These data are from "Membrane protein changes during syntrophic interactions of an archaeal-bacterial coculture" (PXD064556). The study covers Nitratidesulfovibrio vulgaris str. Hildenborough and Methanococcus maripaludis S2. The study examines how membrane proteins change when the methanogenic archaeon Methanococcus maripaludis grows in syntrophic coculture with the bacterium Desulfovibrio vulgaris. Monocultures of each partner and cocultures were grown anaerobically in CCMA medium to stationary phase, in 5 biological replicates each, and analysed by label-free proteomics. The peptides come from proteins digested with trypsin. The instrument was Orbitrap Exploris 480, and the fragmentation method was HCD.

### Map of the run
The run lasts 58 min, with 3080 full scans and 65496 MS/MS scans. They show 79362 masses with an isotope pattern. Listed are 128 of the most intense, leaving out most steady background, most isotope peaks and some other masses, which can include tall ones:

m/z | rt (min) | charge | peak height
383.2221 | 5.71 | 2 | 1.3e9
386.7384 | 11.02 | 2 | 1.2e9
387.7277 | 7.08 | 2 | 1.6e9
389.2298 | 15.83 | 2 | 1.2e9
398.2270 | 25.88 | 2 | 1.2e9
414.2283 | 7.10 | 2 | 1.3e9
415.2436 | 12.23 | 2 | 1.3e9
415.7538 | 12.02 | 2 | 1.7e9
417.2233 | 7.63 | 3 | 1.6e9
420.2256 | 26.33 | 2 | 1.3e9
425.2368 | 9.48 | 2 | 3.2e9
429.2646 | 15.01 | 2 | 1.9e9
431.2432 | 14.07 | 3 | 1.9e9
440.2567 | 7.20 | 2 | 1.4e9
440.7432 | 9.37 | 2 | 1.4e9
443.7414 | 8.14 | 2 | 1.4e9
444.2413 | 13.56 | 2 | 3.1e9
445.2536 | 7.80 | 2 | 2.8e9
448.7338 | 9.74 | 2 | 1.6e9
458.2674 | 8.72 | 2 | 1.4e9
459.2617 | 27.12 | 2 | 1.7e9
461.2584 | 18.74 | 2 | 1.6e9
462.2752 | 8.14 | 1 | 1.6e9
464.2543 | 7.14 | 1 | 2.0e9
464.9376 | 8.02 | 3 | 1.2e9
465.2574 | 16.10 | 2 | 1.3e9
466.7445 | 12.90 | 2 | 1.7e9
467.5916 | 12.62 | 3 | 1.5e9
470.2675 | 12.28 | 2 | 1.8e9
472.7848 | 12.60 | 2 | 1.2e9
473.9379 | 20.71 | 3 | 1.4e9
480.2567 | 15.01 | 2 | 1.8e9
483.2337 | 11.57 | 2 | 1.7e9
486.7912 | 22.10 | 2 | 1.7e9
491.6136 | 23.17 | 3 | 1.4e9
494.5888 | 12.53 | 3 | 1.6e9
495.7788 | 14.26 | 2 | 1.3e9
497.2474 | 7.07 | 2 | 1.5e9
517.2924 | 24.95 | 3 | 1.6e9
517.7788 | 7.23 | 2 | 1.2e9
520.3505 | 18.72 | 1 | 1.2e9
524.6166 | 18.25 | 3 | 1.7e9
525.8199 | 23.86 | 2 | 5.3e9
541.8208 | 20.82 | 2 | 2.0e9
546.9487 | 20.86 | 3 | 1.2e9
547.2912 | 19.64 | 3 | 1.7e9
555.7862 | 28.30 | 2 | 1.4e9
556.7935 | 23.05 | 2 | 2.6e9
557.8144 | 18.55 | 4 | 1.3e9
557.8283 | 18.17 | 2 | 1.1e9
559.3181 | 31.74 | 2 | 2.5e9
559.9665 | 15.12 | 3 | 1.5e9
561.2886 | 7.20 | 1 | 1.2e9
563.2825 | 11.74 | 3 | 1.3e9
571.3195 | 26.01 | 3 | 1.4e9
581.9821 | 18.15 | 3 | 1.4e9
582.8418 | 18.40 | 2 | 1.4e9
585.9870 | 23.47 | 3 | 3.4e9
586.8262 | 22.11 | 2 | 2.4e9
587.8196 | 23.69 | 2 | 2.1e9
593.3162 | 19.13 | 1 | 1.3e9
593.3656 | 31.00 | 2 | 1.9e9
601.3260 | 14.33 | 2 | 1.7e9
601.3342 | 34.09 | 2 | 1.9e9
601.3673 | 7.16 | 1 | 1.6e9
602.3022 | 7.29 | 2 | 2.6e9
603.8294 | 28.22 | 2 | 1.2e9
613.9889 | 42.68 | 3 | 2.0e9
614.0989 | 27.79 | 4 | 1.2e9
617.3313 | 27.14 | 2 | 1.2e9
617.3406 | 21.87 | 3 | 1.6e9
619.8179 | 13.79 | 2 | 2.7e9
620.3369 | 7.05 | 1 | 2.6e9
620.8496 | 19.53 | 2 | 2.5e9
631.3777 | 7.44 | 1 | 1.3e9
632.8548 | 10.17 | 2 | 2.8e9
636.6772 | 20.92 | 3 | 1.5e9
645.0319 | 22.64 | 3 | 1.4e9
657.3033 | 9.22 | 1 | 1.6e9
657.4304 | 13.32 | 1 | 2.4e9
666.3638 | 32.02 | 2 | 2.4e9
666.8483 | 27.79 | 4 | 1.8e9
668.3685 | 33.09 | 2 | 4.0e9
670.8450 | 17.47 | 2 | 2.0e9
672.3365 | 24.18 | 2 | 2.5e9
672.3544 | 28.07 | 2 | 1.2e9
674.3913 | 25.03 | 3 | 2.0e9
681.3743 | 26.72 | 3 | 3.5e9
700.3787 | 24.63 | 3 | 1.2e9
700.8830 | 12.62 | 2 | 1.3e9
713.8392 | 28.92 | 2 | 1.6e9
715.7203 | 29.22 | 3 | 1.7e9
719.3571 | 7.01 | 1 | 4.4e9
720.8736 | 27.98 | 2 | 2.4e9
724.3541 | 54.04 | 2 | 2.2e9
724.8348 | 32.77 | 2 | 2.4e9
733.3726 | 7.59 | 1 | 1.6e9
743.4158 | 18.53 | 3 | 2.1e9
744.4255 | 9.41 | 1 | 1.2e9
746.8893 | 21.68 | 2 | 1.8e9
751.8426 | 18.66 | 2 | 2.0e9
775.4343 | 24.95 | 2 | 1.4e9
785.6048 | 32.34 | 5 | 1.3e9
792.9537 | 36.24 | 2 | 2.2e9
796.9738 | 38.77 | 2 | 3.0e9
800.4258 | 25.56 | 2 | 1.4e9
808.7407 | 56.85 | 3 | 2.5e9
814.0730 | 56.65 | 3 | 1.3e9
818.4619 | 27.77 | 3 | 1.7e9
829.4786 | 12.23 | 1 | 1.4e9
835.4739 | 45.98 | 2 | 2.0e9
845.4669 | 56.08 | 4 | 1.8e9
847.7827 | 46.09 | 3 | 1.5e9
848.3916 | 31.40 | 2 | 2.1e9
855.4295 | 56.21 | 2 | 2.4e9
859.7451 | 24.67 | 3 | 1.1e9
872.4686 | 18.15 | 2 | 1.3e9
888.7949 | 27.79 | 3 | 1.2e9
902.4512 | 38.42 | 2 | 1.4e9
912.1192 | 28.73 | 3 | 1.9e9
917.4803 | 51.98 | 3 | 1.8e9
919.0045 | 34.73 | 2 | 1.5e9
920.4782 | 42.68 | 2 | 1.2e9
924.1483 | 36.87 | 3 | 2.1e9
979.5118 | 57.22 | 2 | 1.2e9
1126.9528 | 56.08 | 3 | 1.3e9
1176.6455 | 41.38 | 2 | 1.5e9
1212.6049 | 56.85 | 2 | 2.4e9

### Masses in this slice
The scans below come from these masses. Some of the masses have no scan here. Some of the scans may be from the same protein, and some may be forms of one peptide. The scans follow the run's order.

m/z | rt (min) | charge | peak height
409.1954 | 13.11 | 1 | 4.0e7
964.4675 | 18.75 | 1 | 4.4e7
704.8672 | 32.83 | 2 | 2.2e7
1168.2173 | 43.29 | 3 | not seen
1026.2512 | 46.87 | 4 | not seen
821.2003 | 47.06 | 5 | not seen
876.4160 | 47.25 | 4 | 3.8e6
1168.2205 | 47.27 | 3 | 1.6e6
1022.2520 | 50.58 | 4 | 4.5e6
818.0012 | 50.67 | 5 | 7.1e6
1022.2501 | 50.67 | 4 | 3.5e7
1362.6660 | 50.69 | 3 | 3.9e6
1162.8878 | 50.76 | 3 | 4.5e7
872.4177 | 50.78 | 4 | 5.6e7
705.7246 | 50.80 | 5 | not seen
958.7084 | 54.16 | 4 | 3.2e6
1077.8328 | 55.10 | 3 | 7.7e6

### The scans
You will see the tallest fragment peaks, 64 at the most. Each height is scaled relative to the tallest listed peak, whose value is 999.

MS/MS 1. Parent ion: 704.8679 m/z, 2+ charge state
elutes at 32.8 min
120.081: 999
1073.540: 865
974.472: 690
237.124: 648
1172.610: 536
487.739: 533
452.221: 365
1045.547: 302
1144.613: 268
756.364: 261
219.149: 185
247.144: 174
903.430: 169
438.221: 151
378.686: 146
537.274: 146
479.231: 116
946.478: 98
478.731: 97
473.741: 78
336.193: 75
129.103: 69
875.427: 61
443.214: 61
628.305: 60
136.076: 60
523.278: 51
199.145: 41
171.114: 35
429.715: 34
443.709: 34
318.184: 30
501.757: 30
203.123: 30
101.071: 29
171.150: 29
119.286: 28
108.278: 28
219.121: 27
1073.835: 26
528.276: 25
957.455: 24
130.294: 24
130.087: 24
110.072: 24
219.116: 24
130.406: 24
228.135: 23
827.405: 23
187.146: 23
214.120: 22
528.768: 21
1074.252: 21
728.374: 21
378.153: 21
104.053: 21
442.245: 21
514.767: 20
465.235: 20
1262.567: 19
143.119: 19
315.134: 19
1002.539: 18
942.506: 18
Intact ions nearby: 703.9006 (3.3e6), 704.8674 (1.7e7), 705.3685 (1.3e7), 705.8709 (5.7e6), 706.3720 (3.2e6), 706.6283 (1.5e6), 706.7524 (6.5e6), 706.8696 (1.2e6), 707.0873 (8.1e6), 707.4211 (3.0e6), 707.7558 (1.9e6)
Peak annotations: [(101.07, "imm. Q"), (120.08, "imm. F"), (143.12, "int AV-CO"), (171.11, "int AV"), (171.15, "int VV-CO"), (199.15, "int VV"), (219.15, "int VF-CO"), (237.12, "y(2)"), (247.14, "int VF"), (318.18, "y(3)-H2O"), (336.19, "y(3)"), (378.69, "b(7)²⁺"), (442.25, "b(4)"), (443.21, "b(8)-H2O²⁺"), (443.71, "b(8)-NH3²⁺"), (452.22, "b(8)²⁺"), (478.73, "b(9)-H2O²⁺"), (479.23, "b(9)-NH3²⁺"), (487.74, "b(9)²⁺"), (537.27, "b(10)²⁺"), (628.31, "b(6)"), (728.37, "a(7)"), (756.36, "b(7)"), (903.43, "b(8)"), (946.48, "a(9)"), (974.47, "b(9)"), (1045.55, "a(10)"), (1073.54, "b(10)"), (1144.61, "a(11)"), (1172.61, "b(11)")]
Rank 1: VRGEGEQFAVVFA - 0.99
Protein: A-type ATP synthase subunit B (atpB, Q6LYE6)

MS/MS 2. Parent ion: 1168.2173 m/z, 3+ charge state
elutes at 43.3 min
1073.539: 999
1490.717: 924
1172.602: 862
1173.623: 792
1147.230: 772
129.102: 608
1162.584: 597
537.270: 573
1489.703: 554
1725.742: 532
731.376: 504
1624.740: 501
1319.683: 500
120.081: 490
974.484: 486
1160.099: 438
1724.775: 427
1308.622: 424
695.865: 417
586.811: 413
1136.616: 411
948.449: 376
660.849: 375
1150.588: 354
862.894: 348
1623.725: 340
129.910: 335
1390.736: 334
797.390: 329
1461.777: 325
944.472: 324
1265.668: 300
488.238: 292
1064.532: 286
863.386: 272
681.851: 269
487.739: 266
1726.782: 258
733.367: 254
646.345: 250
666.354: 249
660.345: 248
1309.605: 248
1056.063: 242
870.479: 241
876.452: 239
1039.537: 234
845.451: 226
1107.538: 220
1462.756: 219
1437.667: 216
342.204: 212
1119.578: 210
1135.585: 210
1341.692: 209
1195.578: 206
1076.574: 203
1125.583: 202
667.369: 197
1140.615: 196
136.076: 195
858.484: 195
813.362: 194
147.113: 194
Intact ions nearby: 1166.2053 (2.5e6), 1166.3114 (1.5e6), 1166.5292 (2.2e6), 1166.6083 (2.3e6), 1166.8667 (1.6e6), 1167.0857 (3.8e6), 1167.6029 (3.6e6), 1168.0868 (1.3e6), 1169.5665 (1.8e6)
Compared with scan 1, the neutral mass is about 2093.91 Da heavier. Shared peaks include scan 1's b(9), b(9)²⁺, b(10), b(10)²⁺ and b(11).
Peak annotations: [(120.08, "imm. F"), (129.10, "y(1)-H2O"), (136.08, "imm. Y"), (147.11, "y(1)"), (487.74, "b(9)²⁺"), (488.24, "b(9)²⁺ isotope"), (537.27, "b(10)²⁺"), (586.81, "b(11)²⁺"), (660.35, "b(12)²⁺"), (660.85, "b(12)²⁺ isotope"), (666.35, "y(5)"), (695.87, "b(13)²⁺"), (731.38, "b(14)²⁺"), (797.39, "y(6)"), (862.89, "y(14)²⁺"), (944.47, "y(7)"), (974.48, "b(9)"), (1073.54, "b(10)"), (1107.54, "y(8)"), (1172.60, "b(11)"), (1308.62, "y(10)"), (1319.68, "b(12)"), (1390.74, "b(13)"), (1437.67, "y(11)"), (1461.78, "b(14)"), (1623.73, "y(13)"), (1624.74, "y(13) isotope"), (1724.78, "y(14)")]
Rank 1: VRGEGEQFAVVFAAM[Oxidation]GITGEESNYFMDEFKK - 0.90
Protein: A-type ATP synthase subunit B (atpB, Q6LYE6)

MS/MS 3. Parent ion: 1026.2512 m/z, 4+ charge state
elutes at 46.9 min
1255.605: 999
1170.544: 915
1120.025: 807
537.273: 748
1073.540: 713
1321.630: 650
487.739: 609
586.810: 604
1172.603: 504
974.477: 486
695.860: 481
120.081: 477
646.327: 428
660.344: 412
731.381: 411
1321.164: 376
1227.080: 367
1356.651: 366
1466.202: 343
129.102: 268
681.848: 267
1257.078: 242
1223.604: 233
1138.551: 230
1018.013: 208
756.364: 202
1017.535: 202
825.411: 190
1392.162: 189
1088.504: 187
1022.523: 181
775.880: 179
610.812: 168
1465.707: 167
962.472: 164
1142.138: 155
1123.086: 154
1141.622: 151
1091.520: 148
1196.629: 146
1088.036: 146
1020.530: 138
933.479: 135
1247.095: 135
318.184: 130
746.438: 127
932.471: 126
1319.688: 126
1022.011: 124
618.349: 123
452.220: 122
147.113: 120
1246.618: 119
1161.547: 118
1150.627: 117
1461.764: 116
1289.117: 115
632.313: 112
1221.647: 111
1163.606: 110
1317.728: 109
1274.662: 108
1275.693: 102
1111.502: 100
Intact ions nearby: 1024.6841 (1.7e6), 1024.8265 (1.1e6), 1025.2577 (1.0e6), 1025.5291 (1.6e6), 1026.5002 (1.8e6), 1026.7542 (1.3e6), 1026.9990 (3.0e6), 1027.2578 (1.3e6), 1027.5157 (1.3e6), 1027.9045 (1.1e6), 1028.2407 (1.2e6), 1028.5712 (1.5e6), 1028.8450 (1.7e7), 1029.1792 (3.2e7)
Against scan 2, this peptide measures about 599.35 Da heavier. The peaks in common include scan 2's b(11), b(11)²⁺, b(12), b(12)²⁺, b(13)²⁺, b(14), b(14)²⁺ and y(1).
Peak annotations: [(120.08, "b(2)-NH3²⁺"), (129.10, "y(1)-H2O"), (147.11, "y(1)"), (318.18, "int FAV"), (452.22, "b(8)²⁺"), (487.74, "b(9)²⁺"), (537.27, "b(10)²⁺"), (586.81, "b(11)²⁺"), (618.35, "y(6)"), (660.34, "b(12)²⁺"), (695.86, "b(13)²⁺"), (731.38, "b(14)²⁺"), (746.44, "y(7)"), (756.36, "b(7)"), (825.41, "b(16)²⁺"), (932.47, "b(18)²⁺"), (962.47, "y(16)²⁺"), (974.48, "b(9)"), (1073.54, "b(10)"), (1091.52, "y(18)²⁺"), (1111.50, "y(19)-NH3²⁺"), (1120.03, "y(19)²⁺"), (1138.55, "y(20)-CH4SO²⁺"), (1150.63, "y(10)"), (1161.55, "y(20)-H2O²⁺"), (1170.54, "y(20)²⁺"), (1172.60, "b(11)"), (1223.60, "y(22)-CH4SO²⁺"), (1227.08, "y(21)²⁺"), (1247.10, "y(22)-NH3²⁺"), (1255.61, "y(22)²⁺"), (1319.69, "b(12)"), (1356.65, "y(24)²⁺"), (1392.16, "y(25)²⁺"), (1461.76, "b(14)"), (1465.71, "y(26)²⁺"), (1466.20, "y(26)²⁺ isotope")]
Rank 1: VRGEGEQFAVVFAAMGITGEESNYFM[Oxidation]DEFKKTGALEK - 0.99
Protein: A-type ATP synthase subunit B (atpB, Q6LYE6)

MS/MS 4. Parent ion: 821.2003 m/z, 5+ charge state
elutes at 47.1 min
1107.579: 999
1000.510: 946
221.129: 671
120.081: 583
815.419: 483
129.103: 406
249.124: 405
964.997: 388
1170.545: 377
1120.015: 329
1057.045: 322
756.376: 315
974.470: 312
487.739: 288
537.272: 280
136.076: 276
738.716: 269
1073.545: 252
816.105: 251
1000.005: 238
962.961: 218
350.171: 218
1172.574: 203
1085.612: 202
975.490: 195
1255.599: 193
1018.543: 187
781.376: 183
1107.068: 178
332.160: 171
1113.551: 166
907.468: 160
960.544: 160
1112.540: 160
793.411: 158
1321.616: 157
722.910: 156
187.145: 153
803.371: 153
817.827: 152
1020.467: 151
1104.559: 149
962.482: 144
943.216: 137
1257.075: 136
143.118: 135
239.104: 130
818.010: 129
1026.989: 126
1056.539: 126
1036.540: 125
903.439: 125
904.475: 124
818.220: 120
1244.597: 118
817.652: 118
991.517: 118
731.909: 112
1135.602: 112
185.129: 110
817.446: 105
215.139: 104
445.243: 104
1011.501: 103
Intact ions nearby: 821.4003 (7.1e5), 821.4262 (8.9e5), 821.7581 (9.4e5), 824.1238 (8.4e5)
Same neutral mass as scan 3, at another charge and at about the same time. The peaks in common include scan 3's b(9), b(9)²⁺, b(10), b(10)²⁺, y(16)²⁺, y(19)²⁺, y(20)²⁺ and y(22)²⁺.
Peak annotations: [(120.08, "b(2)-NH3²⁺"), (129.10, "y(1)-H2O"), (136.08, "imm. Y"), (487.74, "b(9)²⁺"), (537.27, "b(10)²⁺"), (756.38, "b(7)"), (903.44, "b(8)"), (962.48, "y(16)²⁺"), (974.47, "b(9)"), (1026.99, "y(17)²⁺"), (1073.55, "b(10)"), (1120.02, "y(19)²⁺"), (1170.55, "y(20)²⁺"), (1255.60, "y(22)²⁺")]
Rank 1: VRGEGEQFAVVFAAMGITGEESNYFM[Oxidation]DEFKKTGALEK - 0.60; or none of these - 0.40
Protein: A-type ATP synthase subunit B (atpB, Q6LYE6), if the peptide is right

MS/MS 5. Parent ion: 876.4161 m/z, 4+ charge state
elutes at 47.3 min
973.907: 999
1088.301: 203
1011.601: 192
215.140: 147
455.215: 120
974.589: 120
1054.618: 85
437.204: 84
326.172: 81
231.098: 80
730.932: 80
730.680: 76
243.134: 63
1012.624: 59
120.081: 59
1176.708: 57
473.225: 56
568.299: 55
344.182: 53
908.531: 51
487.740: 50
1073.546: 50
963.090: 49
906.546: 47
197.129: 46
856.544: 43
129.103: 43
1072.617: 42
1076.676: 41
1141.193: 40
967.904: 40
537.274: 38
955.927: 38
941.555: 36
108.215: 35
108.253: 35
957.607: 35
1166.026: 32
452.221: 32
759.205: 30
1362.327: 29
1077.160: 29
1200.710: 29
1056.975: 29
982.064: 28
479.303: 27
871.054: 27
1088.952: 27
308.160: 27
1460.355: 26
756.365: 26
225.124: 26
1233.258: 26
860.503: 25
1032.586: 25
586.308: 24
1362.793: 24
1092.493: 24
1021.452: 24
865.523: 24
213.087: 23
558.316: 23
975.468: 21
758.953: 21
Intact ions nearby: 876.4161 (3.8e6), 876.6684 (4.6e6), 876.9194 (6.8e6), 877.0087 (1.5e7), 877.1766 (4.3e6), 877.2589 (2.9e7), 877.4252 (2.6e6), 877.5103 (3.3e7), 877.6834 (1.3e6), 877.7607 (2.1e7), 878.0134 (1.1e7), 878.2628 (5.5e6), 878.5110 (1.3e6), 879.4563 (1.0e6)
Same neutral mass as scan 2, at another charge, but 4 min later. A modification may sit on another residue here, which would move the fragments between the two sites. Shared peaks include that scan's b(9)²⁺, b(10) and b(10)²⁺.
Peak annotations: [(120.08, "b(2)-NH3²⁺"), (129.10, "y(1)-H2O"), (452.22, "b(8)²⁺"), (487.74, "b(9)²⁺"), (537.27, "b(10)²⁺"), (756.37, "b(7)"), (955.93, "y(16)²⁺"), (1021.45, "y(17)²⁺"), (1056.98, "y(18)²⁺"), (1073.55, "b(10)"), (1092.49, "y(19)²⁺"), (1166.03, "y(20)²⁺")]
Rank 1: VRGEGEQFAVVFAAMGITGEESNYFM[Oxidation]DEFKK - 0.80; or VRGEGEQFAVVFAAM[Oxidation]GITGEESNYFMDEFKK - 0.10
These differ only in where the modification sits.
Protein: A-type ATP synthase subunit B (atpB, Q6LYE6)
Likely also present: ELTELPVEELAEKVIAGEIKIKDTPIKPVFR [z=4] - b(2) 243.13, b(3) 344.18, b(4) 473.23, b(5) 586.31, y(7) 856.54, y(9) 1072.62, y(10) 1200.71

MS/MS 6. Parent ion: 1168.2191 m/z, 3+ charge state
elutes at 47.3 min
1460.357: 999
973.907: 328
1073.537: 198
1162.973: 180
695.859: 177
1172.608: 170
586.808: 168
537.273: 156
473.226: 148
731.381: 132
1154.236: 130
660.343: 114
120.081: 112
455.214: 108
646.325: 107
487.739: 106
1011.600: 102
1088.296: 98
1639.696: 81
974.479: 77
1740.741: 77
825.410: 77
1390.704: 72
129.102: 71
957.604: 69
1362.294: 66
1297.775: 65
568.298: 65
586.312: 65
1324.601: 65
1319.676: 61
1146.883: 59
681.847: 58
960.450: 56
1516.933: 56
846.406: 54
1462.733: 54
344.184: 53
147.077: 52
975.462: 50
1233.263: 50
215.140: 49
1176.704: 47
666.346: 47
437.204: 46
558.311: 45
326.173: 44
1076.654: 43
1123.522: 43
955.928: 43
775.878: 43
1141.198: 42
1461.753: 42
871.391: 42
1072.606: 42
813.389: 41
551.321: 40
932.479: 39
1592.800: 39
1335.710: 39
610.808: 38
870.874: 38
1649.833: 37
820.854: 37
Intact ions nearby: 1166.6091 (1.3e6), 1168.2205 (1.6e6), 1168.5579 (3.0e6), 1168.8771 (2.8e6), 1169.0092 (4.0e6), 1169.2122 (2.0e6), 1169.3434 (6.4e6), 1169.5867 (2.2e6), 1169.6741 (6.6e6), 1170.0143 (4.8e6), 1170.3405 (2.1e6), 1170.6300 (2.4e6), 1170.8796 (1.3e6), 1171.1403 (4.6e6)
The same precursor as scan 2, but 4 min later. A modification may sit on another residue here, which would move the fragments between the two sites. Recurring here: scan 2's b(11), b(11)²⁺, b(12), b(12)²⁺, b(13)²⁺, b(14), b(14)²⁺ and y(5).
Peak annotations: [(120.08, "b(2)-NH3²⁺"), (129.10, "y(1)-H2O"), (487.74, "b(9)²⁺"), (537.27, "b(10)²⁺"), (551.32, "y(4)"), (586.81, "b(11)²⁺"), (660.34, "b(12)²⁺"), (666.35, "y(5)"), (695.86, "b(13)²⁺"), (731.38, "b(14)²⁺"), (813.39, "y(6)"), (825.41, "b(16)²⁺"), (870.87, "y(14)²⁺"), (932.48, "b(18)²⁺"), (955.93, "y(16)²⁺"), (960.45, "y(7)"), (974.48, "b(9)"), (1073.54, "b(10)"), (1123.52, "y(8)"), (1146.88, "parent-CH4SO³⁺"), (1172.61, "b(11)"), (1319.68, "b(12)"), (1324.60, "y(10)"), (1390.70, "b(13)"), (1461.75, "b(14)"), (1592.80, "b(15)"), (1639.70, "y(13)"), (1740.74, "y(14)")]
Rank 1: VRGEGEQFAVVFAAMGITGEESNYFM[Oxidation]DEFKK - 0.99
Protein: A-type ATP synthase subunit B (atpB, Q6LYE6)

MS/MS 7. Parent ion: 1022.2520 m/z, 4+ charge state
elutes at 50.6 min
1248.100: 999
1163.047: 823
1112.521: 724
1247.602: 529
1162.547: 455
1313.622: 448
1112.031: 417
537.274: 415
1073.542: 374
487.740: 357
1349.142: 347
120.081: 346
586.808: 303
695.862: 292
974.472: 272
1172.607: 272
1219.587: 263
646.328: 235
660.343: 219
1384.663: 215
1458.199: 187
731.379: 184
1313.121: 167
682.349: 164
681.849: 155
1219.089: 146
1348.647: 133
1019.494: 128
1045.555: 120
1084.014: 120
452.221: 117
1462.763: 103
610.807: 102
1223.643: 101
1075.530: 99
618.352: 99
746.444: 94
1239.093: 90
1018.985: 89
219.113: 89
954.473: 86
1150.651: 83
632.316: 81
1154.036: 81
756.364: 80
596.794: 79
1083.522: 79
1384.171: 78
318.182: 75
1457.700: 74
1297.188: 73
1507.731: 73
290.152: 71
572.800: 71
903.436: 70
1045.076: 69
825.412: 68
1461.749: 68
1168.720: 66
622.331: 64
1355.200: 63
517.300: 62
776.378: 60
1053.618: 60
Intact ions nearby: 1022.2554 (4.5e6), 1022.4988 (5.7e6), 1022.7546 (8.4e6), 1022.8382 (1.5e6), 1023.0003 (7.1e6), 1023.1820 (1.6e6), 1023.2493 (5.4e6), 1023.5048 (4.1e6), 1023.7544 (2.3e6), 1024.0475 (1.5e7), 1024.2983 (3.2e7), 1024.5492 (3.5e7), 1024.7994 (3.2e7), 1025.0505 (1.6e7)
Relative to scan 3, the neutral mass is about 16.00 Da lighter. Recurring here: scan 3's b(12)²⁺, b(13)²⁺, b(14), b(14)²⁺, b(16)²⁺, y(6), y(7) and y(10). Moved by the same mass, divided by the ion's charge: that scan's y(16)²⁺ to 954.47, y(18)²⁺ to 1083.52, y(19)²⁺ to 1112.03, y(20)²⁺ to 1162.55, y(21)²⁺ to 1219.09.
Peak annotations: [(120.08, "b(2)-NH3²⁺"), (219.11, "int FA"), (290.15, "int FAA"), (318.18, "int FAV"), (452.22, "b(8)²⁺"), (487.74, "b(9)²⁺"), (517.30, "y(5)"), (537.27, "b(10)²⁺"), (586.81, "b(11)²⁺"), (618.35, "y(6)"), (660.34, "b(12)²⁺"), (695.86, "b(13)²⁺"), (731.38, "b(14)²⁺"), (746.44, "y(7)"), (756.36, "b(7)"), (825.41, "b(16)²⁺"), (903.44, "b(8)"), (954.47, "y(16)²⁺"), (974.47, "b(9)"), (1018.99, "y(17)²⁺"), (1019.49, "y(17)²⁺ isotope"), (1073.54, "b(10)"), (1083.52, "y(18)²⁺"), (1112.03, "y(19)²⁺"), (1150.65, "y(10)"), (1154.04, "y(20)-NH3²⁺"), (1162.55, "y(20)²⁺"), (1163.05, "y(20)²⁺ isotope"), (1172.61, "b(11)"), (1219.09, "y(21)²⁺"), (1219.59, "y(21)²⁺ isotope"), (1239.09, "y(22)-NH3²⁺"), (1247.60, "y(22)²⁺"), (1248.10, "y(22)²⁺ isotope"), (1313.12, "y(23)²⁺"), (1313.62, "y(23)²⁺ isotope"), (1348.65, "y(24)²⁺"), (1349.14, "y(24)²⁺ isotope"), (1384.17, "y(25)²⁺"), (1384.66, "y(25)²⁺ isotope"), (1457.70, "y(26)²⁺"), (1458.20, "y(26)²⁺ isotope"), (1461.75, "b(14)"), (1462.76, "b(14) isotope")]
Rank 1: VRGEGEQFAVVFAAMGITGEESNYFMDEFKKTGALEK - 0.99
Protein: A-type ATP synthase subunit B (atpB, Q6LYE6)

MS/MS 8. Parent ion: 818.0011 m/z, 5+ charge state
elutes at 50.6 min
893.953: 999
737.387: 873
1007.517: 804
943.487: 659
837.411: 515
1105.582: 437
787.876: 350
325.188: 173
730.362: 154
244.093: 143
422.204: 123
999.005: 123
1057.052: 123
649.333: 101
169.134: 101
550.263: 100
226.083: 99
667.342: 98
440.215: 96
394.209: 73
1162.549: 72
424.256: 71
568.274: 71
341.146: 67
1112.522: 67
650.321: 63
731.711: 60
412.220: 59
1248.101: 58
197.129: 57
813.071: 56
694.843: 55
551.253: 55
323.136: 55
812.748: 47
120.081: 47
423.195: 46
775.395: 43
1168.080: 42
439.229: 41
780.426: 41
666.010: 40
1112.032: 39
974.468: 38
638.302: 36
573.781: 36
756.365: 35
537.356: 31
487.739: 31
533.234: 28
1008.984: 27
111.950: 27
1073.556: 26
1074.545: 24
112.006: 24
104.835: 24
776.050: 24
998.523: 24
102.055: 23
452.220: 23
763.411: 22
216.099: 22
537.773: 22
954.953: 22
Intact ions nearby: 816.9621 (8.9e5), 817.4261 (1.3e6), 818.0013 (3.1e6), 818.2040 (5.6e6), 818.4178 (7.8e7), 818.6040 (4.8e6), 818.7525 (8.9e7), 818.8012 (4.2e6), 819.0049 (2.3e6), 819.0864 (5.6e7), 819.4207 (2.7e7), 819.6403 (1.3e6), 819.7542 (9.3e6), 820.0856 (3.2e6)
Same neutral mass as scan 7, in a different charge state and at about the same time. The peaks in common include scan 7's b(7), b(8)²⁺, b(9), b(9)²⁺, b(10), y(19)²⁺ and y(20)²⁺.
Peak annotations: [(102.06, "imm. E"), (120.08, "b(2)-NH3²⁺"), (452.22, "b(8)²⁺"), (487.74, "b(9)²⁺"), (756.37, "b(7)"), (813.07, "y(21)³⁺"), (974.47, "b(9)"), (1073.56, "b(10)"), (1112.03, "y(19)²⁺"), (1162.55, "y(20)²⁺")]
Rank 1: VRGEGEQFAVVFAAMGITGEESNYFMDEFKKTGALEK - 0.60; or none of these - 0.40
Protein: A-type ATP synthase subunit B (atpB, Q6LYE6), if the peptide is right
Likely also present: ENPVQVLVDALENSGPREETTR [z=3] - b(2) 244.09, b(3) 341.15, b(4) 440.22, b(5) 568.27, b(6) 667.34, b(7) 780.43

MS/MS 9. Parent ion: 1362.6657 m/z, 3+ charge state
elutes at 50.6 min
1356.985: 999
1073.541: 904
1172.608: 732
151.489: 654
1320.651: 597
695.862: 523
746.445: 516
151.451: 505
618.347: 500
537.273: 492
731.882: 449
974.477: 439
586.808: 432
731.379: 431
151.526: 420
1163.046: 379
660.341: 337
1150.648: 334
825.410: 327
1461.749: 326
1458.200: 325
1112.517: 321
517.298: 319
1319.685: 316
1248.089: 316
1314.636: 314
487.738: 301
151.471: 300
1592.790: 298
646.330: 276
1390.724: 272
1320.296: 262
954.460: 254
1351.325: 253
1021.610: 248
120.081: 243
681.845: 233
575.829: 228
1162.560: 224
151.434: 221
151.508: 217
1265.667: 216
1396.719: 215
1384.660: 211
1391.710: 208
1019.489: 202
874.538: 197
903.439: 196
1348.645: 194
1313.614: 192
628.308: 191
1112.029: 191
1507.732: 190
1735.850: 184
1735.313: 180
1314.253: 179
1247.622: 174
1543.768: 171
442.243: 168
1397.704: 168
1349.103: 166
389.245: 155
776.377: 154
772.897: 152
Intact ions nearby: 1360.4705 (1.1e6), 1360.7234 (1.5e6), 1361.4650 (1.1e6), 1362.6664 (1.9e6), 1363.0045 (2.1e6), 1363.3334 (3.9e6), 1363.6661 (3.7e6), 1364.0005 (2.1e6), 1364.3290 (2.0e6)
Same neutral mass as scan 7, at another charge and at about the same time. The peaks in common include scan 7's y(5), y(6), y(7), y(10), y(16)²⁺, y(19)²⁺, y(20)²⁺ and y(24)²⁺.
Peak annotations: [(120.08, "b(2)-NH3²⁺"), (389.25, "y(3)"), (442.24, "b(4)"), (487.74, "b(9)²⁺"), (517.30, "y(5)"), (537.27, "b(10)²⁺"), (575.83, "y(10)²⁺"), (586.81, "b(11)²⁺"), (618.35, "y(6)"), (628.31, "b(6)"), (660.34, "b(12)²⁺"), (695.86, "b(13)²⁺"), (731.38, "b(14)²⁺"), (731.88, "b(14)²⁺ isotope"), (746.45, "y(7)"), (825.41, "b(16)²⁺"), (874.54, "y(8)"), (903.44, "b(8)"), (954.46, "y(16)²⁺"), (974.48, "b(9)"), (1021.61, "y(9)"), (1073.54, "b(10)"), (1112.03, "y(19)²⁺"), (1150.65, "y(10)"), (1162.56, "y(20)²⁺"), (1172.61, "b(11)"), (1265.67, "y(11)"), (1319.69, "b(12)"), (1348.65, "y(24)²⁺"), (1356.99, "parent-NH3³⁺"), (1390.72, "b(13)"), (1396.72, "y(12)"), (1461.75, "b(14)"), (1543.77, "y(13)"), (1592.79, "b(15)")]
Rank 1: VRGEGEQFAVVFAAMGITGEESNYFMDEFKKTGALEK - 0.99
Protein: A-type ATP synthase subunit B (atpB, Q6LYE6)

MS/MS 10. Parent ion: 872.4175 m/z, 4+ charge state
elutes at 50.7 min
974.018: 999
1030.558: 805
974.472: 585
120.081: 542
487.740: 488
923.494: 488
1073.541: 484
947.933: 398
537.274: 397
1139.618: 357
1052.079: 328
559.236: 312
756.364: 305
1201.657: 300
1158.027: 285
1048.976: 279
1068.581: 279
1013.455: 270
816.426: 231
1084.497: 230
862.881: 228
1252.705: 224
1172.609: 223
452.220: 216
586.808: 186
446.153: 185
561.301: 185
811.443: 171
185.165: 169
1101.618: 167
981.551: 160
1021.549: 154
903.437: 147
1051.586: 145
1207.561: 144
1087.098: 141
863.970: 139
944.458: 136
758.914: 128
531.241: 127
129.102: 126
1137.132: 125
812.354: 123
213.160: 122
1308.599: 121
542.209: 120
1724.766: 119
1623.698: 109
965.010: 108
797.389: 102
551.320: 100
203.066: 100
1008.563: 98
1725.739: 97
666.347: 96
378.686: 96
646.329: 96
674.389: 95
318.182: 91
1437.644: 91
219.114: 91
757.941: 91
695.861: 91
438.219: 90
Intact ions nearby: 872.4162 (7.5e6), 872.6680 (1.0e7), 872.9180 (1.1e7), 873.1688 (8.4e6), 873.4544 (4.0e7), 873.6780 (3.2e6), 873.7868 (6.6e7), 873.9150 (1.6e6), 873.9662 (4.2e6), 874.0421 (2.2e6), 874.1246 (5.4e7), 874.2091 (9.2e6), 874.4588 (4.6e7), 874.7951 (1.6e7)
Compared with scan 2, this peptide measures about 15.99 Da lighter. Recurring here: that scan's y(5), y(6), y(7), y(10), y(11), y(13), y(14) and y(14)²⁺.
Peak annotations: [(120.08, "b(2)-NH3²⁺"), (129.10, "y(1)-H2O"), (219.11, "int FA"), (318.18, "int FAV"), (378.69, "b(7)²⁺"), (452.22, "b(8)²⁺"), (487.74, "b(9)²⁺"), (537.27, "b(10)²⁺"), (551.32, "y(4)"), (586.81, "b(11)²⁺"), (666.35, "y(5)"), (695.86, "b(13)²⁺"), (756.36, "b(7)"), (797.39, "y(6)"), (812.35, "y(13)²⁺"), (862.88, "y(14)²⁺"), (903.44, "b(8)"), (944.46, "y(7)"), (947.93, "y(16)²⁺"), (974.47, "b(9)"), (1013.46, "y(17)²⁺"), (1048.98, "y(18)²⁺"), (1073.54, "b(10)"), (1084.50, "y(19)²⁺"), (1158.03, "y(20)²⁺"), (1172.61, "b(11)"), (1207.56, "y(21)²⁺"), (1308.60, "y(10)"), (1437.64, "y(11)"), (1623.70, "y(13)"), (1724.77, "y(14)")]
Rank 1: VRGEGEQFAVVFAAMGITGEESNYFMDEFKK - 0.99
Protein: A-type ATP synthase subunit B (atpB, Q6LYE6)

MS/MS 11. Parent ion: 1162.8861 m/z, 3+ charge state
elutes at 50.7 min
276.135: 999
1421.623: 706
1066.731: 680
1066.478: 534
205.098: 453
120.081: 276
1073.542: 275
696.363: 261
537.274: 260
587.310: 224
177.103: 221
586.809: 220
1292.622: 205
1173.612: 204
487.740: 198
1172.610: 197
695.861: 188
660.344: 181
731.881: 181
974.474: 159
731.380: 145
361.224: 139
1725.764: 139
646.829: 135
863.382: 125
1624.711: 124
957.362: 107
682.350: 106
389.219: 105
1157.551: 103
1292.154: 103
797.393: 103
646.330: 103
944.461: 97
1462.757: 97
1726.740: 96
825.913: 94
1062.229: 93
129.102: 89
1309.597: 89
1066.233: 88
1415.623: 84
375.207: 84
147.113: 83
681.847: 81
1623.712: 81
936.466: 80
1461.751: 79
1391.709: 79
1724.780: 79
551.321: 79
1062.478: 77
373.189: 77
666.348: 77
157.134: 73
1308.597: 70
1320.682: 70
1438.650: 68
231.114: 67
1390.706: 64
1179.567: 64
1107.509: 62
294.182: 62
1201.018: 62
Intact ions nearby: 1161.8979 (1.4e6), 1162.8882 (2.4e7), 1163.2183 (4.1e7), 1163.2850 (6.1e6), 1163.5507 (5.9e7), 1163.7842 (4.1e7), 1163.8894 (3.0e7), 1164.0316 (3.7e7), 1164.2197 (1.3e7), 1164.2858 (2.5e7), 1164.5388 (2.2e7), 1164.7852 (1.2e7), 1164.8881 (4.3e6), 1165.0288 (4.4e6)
The same neutral mass as scan 10, in a different charge state and at about the same time. Recurring here: scan 10's b(11)²⁺, b(13)²⁺, y(4), y(5), y(6), y(7), y(10) and y(13).
Peak annotations: [(120.08, "b(2)-NH3²⁺"), (129.10, "y(1)-H2O"), (147.11, "y(1)"), (373.19, "int AMGI"), (389.22, "int VFAA"), (487.74, "b(9)²⁺"), (537.27, "b(10)²⁺"), (551.32, "y(4)"), (586.81, "b(11)²⁺"), (587.31, "b(11)²⁺ isotope"), (660.34, "b(12)²⁺"), (666.35, "y(5)"), (695.86, "b(13)²⁺"), (696.36, "b(13)²⁺ isotope"), (731.38, "b(14)²⁺"), (731.88, "b(14)²⁺ isotope"), (797.39, "y(6)"), (944.46, "y(7)"), (974.47, "b(9)"), (1073.54, "b(10)"), (1172.61, "b(11)"), (1173.61, "b(11) isotope"), (1292.62, "y(23)²⁺"), (1308.60, "y(10)"), (1309.60, "y(10) isotope"), (1390.71, "b(13)"), (1391.71, "b(13) isotope"), (1461.75, "b(14)"), (1462.76, "b(14) isotope"), (1623.71, "y(13)"), (1624.71, "y(13) isotope")]
Rank 1: VRGEGEQFAVVFAAMGITGEESNYFMDEFKK - 0.99
Protein: A-type ATP synthase subunit B (atpB, Q6LYE6)

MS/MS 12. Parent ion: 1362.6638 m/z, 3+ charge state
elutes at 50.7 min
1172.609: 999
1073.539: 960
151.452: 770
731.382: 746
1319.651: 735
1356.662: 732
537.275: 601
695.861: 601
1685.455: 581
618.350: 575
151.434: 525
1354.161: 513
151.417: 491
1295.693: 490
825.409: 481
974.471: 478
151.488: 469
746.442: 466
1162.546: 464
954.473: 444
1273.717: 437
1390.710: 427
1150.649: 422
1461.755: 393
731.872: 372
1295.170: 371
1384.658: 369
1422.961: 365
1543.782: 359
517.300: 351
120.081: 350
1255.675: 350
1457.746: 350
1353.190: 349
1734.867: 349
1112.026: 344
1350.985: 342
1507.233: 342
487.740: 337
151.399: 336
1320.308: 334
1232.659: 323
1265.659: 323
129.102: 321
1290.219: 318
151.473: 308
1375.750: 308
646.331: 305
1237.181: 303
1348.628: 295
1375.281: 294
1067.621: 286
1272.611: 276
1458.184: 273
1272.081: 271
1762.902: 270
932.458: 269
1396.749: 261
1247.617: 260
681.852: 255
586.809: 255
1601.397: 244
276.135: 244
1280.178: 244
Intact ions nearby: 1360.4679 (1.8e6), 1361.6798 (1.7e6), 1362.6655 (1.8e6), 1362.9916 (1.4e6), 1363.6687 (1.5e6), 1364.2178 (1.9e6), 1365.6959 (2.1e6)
Same precursor as scan 9 and at about the same time. The peaks in common include that scan's y(7), y(10), y(11), y(13), y(16)²⁺, y(19)²⁺, y(20)²⁺ and y(24)²⁺.
Peak annotations: [(120.08, "imm. F"), (129.10, "y(1)-H2O"), (276.14, "int QF"), (487.74, "b(9)²⁺"), (517.30, "y(5)"), (537.28, "b(10)²⁺"), (586.81, "b(11)²⁺"), (618.35, "y(6)"), (695.86, "b(13)²⁺"), (731.38, "b(14)²⁺"), (746.44, "y(7)"), (825.41, "b(16)²⁺"), (954.47, "y(16)²⁺"), (974.47, "b(9)"), (1073.54, "b(10)"), (1112.03, "y(19)²⁺"), (1150.65, "y(10)"), (1162.55, "y(20)²⁺"), (1172.61, "b(11)"), (1247.62, "y(22)²⁺"), (1265.66, "y(11)"), (1272.08, "b(24)²⁺"), (1348.63, "y(24)²⁺"), (1356.66, "parent-H2O³⁺"), (1390.71, "b(13)"), (1461.76, "b(14)"), (1507.23, "y(27)²⁺"), (1543.78, "y(13)"), (1762.90, "b(17)")]
Rank 1: VRGEGEQFAVVFAAMGITGEESNYFMDEFKKTGALEK - 0.90
Protein: A-type ATP synthase subunit B (atpB, Q6LYE6)

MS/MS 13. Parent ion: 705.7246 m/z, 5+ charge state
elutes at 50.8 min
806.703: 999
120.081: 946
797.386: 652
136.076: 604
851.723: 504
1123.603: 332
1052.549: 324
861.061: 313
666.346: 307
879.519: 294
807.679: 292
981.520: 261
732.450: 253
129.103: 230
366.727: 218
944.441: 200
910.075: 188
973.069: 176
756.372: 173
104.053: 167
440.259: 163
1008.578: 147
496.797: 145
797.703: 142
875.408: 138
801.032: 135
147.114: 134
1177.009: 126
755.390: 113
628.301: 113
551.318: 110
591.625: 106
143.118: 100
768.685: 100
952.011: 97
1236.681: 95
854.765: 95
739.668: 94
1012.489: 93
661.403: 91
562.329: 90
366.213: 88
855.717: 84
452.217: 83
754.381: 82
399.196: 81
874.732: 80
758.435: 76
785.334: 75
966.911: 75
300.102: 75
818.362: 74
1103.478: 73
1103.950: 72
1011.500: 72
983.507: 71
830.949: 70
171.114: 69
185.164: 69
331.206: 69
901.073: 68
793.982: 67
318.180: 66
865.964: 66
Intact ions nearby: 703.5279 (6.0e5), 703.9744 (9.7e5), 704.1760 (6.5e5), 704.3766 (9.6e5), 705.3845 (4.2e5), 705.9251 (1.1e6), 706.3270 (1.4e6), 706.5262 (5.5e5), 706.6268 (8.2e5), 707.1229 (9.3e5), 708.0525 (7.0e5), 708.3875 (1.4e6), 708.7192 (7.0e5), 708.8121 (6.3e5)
Peak annotations: [(104.05, "imm. M"), (120.08, "b(2)-NH3²⁺"), (129.10, "y(1)-H2O"), (136.08, "imm. Y"), (147.11, "y(1)"), (318.18, "int FAV"), (399.20, "y(6)²⁺"), (452.22, "b(8)²⁺"), (551.32, "y(4)"), (628.30, "b(6)"), (666.35, "y(5)"), (756.37, "b(7)"), (797.39, "y(6)"), (874.73, "y(23)³⁺"), (944.44, "y(7)"), (966.91, "y(16)²⁺"), (1103.48, "y(19)²⁺"), (1177.01, "y(20)²⁺")]
Rank 1: VRGEGEQFAVVFAAMGITGEESNYFMDEFKK with a calcium ion in place of two protons (+37.947 Da); the site is not settled - 0.40; or none of these - 0.60
Protein: A-type ATP synthase subunit B (atpB, Q6LYE6), if the peptide is right

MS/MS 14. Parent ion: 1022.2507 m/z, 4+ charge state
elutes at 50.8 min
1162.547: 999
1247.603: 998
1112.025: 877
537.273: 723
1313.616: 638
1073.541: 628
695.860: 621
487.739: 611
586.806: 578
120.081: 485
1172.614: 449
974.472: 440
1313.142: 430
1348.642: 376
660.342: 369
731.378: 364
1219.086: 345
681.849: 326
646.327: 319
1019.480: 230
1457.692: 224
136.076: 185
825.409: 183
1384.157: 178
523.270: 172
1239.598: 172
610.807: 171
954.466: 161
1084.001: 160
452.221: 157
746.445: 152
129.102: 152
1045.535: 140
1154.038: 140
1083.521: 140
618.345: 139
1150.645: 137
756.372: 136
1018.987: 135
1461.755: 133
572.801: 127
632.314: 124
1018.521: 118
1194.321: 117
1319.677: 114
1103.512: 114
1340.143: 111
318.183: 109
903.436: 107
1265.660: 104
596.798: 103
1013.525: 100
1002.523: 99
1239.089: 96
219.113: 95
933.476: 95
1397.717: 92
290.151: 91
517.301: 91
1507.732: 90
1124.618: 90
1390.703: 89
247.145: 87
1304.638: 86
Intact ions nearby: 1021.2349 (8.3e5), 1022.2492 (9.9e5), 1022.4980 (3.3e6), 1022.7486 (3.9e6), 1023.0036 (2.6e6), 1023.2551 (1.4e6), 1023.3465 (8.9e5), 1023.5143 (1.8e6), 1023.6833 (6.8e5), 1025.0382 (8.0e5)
Same neutral mass as scan 9, in a different charge state and at about the same time. Shared peaks include scan 9's y(6), y(7), y(10), y(11), y(16)²⁺, y(19)²⁺, y(20)²⁺ and y(24)²⁺.
Peak annotations: [(120.08, "b(2)-NH3²⁺"), (129.10, "y(1)-H2O"), (136.08, "imm. Y"), (219.11, "int FA"), (247.15, "int VF"), (290.15, "int FAA"), (318.18, "int FAV"), (452.22, "b(8)²⁺"), (487.74, "b(9)²⁺"), (517.30, "y(5)"), (537.27, "b(10)²⁺"), (586.81, "b(11)²⁺"), (618.35, "y(6)"), (660.34, "b(12)²⁺"), (695.86, "b(13)²⁺"), (731.38, "b(14)²⁺"), (746.45, "y(7)"), (756.37, "b(7)"), (825.41, "b(16)²⁺"), (903.44, "b(8)"), (954.47, "y(16)²⁺"), (974.47, "b(9)"), (1018.99, "y(17)²⁺"), (1019.48, "y(17)²⁺ isotope"), (1073.54, "b(10)"), (1083.52, "y(18)²⁺"), (1103.51, "y(19)-NH3²⁺"), (1112.03, "y(19)²⁺"), (1150.65, "y(10)"), (1154.04, "y(20)-NH3²⁺"), (1162.55, "y(20)²⁺"), (1172.61, "b(11)"), (1219.09, "y(21)²⁺"), (1239.09, "y(22)-NH3²⁺"), (1239.60, "y(22)-NH3²⁺ isotope"), (1247.60, "y(22)²⁺"), (1265.66, "y(11)"), (1319.68, "b(12)"), (1348.64, "y(24)²⁺"), (1384.16, "y(25)²⁺"), (1390.70, "b(13)"), (1457.69, "y(26)²⁺"), (1461.76, "b(14)")]
Rank 1: VRGEGEQFAVVFAAMGITGEESNYFMDEFKKTGALEK - 0.99
Protein: A-type ATP synthase subunit B (atpB, Q6LYE6)

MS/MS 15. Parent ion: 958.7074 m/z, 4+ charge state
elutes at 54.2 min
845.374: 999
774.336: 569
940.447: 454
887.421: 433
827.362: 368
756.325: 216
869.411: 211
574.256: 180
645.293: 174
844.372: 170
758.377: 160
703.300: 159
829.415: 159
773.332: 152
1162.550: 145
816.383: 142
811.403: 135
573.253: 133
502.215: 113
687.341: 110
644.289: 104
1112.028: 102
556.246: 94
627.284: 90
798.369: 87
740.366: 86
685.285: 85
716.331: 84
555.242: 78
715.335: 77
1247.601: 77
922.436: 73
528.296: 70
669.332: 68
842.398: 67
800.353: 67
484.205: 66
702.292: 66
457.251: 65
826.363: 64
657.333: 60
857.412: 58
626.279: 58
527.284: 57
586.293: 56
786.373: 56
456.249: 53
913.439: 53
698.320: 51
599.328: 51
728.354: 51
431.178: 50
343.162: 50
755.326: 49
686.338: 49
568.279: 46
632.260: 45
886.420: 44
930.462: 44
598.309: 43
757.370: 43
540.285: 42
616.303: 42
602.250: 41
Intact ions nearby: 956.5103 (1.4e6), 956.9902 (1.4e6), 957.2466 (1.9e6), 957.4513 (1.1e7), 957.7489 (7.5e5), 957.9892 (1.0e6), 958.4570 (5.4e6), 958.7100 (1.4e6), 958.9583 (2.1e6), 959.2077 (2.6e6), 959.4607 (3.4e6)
Peak annotations: [(800.35, "b(8)-H2O"), (1112.03, "y(19)²⁺"), (1162.55, "y(20)²⁺"), (1247.60, "y(22)²⁺")]
Rank 1: GEGEQFAVVFAAMGITGEESNYFMDEFKKTGALEK picked at isotope +1 - 0.40; or none of these - 0.60
Protein: A-type ATP synthase subunit B (atpB, Q6LYE6), if the peptide is right

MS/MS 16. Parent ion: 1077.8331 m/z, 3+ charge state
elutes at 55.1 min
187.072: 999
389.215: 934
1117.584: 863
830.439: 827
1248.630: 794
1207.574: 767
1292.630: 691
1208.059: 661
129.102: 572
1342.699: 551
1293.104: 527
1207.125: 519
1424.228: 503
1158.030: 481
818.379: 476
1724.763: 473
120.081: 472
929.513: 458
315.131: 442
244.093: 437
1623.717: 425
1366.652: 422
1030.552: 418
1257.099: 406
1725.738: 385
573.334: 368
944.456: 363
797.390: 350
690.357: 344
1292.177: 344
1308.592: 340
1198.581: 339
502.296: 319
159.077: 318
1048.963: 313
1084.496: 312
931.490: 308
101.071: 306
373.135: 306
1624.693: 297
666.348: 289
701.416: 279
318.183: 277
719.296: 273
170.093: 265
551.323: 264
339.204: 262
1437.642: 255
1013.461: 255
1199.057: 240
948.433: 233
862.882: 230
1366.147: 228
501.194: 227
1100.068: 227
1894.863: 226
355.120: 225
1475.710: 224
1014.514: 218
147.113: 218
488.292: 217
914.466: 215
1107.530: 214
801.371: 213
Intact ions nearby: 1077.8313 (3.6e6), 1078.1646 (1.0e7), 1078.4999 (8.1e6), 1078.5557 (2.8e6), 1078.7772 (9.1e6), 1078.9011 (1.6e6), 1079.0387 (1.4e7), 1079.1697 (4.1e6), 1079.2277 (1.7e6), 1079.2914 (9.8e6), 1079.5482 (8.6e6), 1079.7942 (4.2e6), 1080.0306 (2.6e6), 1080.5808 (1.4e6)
Relative to scan 11, the neutral mass is about 255.16 Da lighter. The peaks in common include that scan's y(1), y(4), y(5), y(6), y(7), y(10), y(13) and y(23)²⁺. Moved by the same mass: scan 11's b(10) to 818.38 (b(8) here).
Peak annotations: [(101.07, "imm. Q"), (120.08, "imm. F"), (129.10, "y(1)-H2O"), (147.11, "y(1)"), (159.08, "a(2)"), (187.07, "b(2)"), (244.09, "b(3)"), (315.13, "int GEQ"), (318.18, "int FAV"), (355.12, "b(4)-H2O"), (373.14, "b(4)"), (501.19, "b(5)"), (551.32, "y(4)"), (666.35, "y(5)"), (719.30, "b(7)"), (797.39, "y(6)"), (818.38, "b(8)"), (862.88, "y(14)²⁺"), (944.46, "y(7)"), (1013.46, "y(17)²⁺"), (1048.96, "y(18)²⁺"), (1084.50, "y(19)²⁺"), (1107.53, "y(8)"), (1158.03, "y(20)²⁺"), (1199.06, "y(21)-NH3²⁺"), (1207.57, "y(21)²⁺"), (1257.10, "y(22)²⁺"), (1292.63, "y(23)²⁺"), (1308.59, "y(10)"), (1366.15, "y(24)²⁺"), (1366.65, "y(24)²⁺ isotope"), (1437.64, "y(11)"), (1623.72, "y(13)"), (1724.76, "y(14)"), (1894.86, "y(16)")]
Rank 1: GEGEQFAVVFAAMGITGEESNYFMDEFKK - 0.99
Protein: A-type ATP synthase subunit B (atpB, Q6LYE6)
Likely also present: QLKEDGFIFVDNGNEETPSKFPEISQIMSTVEQALNQK [z=4] - y(3) 389.22, y(5) 573.33, y(7) 830.44, y(8) 929.51, b(8) 931.49, y(9) 1030.55, y(10) 1117.58, y(11) 1248.63

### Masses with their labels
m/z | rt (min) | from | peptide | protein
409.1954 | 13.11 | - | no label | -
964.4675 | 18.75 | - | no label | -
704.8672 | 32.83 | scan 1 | VRGEGEQFAVVFA | atpB
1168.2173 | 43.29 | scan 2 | VRGEGEQFAVVFAAM[Oxidation]GITGEESNYFMDEFKK | atpB
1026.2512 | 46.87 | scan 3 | VRGEGEQFAVVFAAMGITGEESNYFM[Oxidation]DEFKKTGALEK | atpB
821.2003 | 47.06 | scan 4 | VRGEGEQFAVVFAAMGITGEESNYFM[Oxidation]DEFKKTGALEK (uncertain) | atpB, if the peptide is right
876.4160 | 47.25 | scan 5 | VRGEGEQFAVVFAAMGITGEESNYFM[Oxidation]DEFKK (site uncertain) | atpB
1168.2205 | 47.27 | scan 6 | VRGEGEQFAVVFAAMGITGEESNYFM[Oxidation]DEFKK | atpB
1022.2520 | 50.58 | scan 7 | VRGEGEQFAVVFAAMGITGEESNYFMDEFKKTGALEK | atpB
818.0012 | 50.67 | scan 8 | VRGEGEQFAVVFAAMGITGEESNYFMDEFKKTGALEK (uncertain) | atpB, if the peptide is right
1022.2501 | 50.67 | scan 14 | VRGEGEQFAVVFAAMGITGEESNYFMDEFKKTGALEK | atpB
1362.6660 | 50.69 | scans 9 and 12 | VRGEGEQFAVVFAAMGITGEESNYFMDEFKKTGALEK | atpB
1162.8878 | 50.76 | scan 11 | VRGEGEQFAVVFAAMGITGEESNYFMDEFKK | atpB
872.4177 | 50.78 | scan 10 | VRGEGEQFAVVFAAMGITGEESNYFMDEFKK | atpB
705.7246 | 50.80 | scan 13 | VRGEGEQFAVVFAAMGITGEESNYFMDEFKK, carrying a calcium ion in place of two protons (+37.947 Da) at an undetermined site (only a guess) | atpB, if the peptide is right
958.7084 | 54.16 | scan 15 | GEGEQFAVVFAAMGITGEESNYFMDEFKKTGALEK picked at isotope +1 (only a guess) | atpB, if the peptide is right
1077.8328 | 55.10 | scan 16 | GEGEQFAVVFAAMGITGEESNYFMDEFKK | atpB

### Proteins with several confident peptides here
- Scans 1, 2, 3, 5, 6, 7, 9, 10, 11, 12, 14 and 16: 4 peptides of A-type ATP synthase subunit B (atpB, Q6LYE6). These scans cover residues 175-211 of its 462 residues. Scans 4, 8, 13 and 15 may belong here too.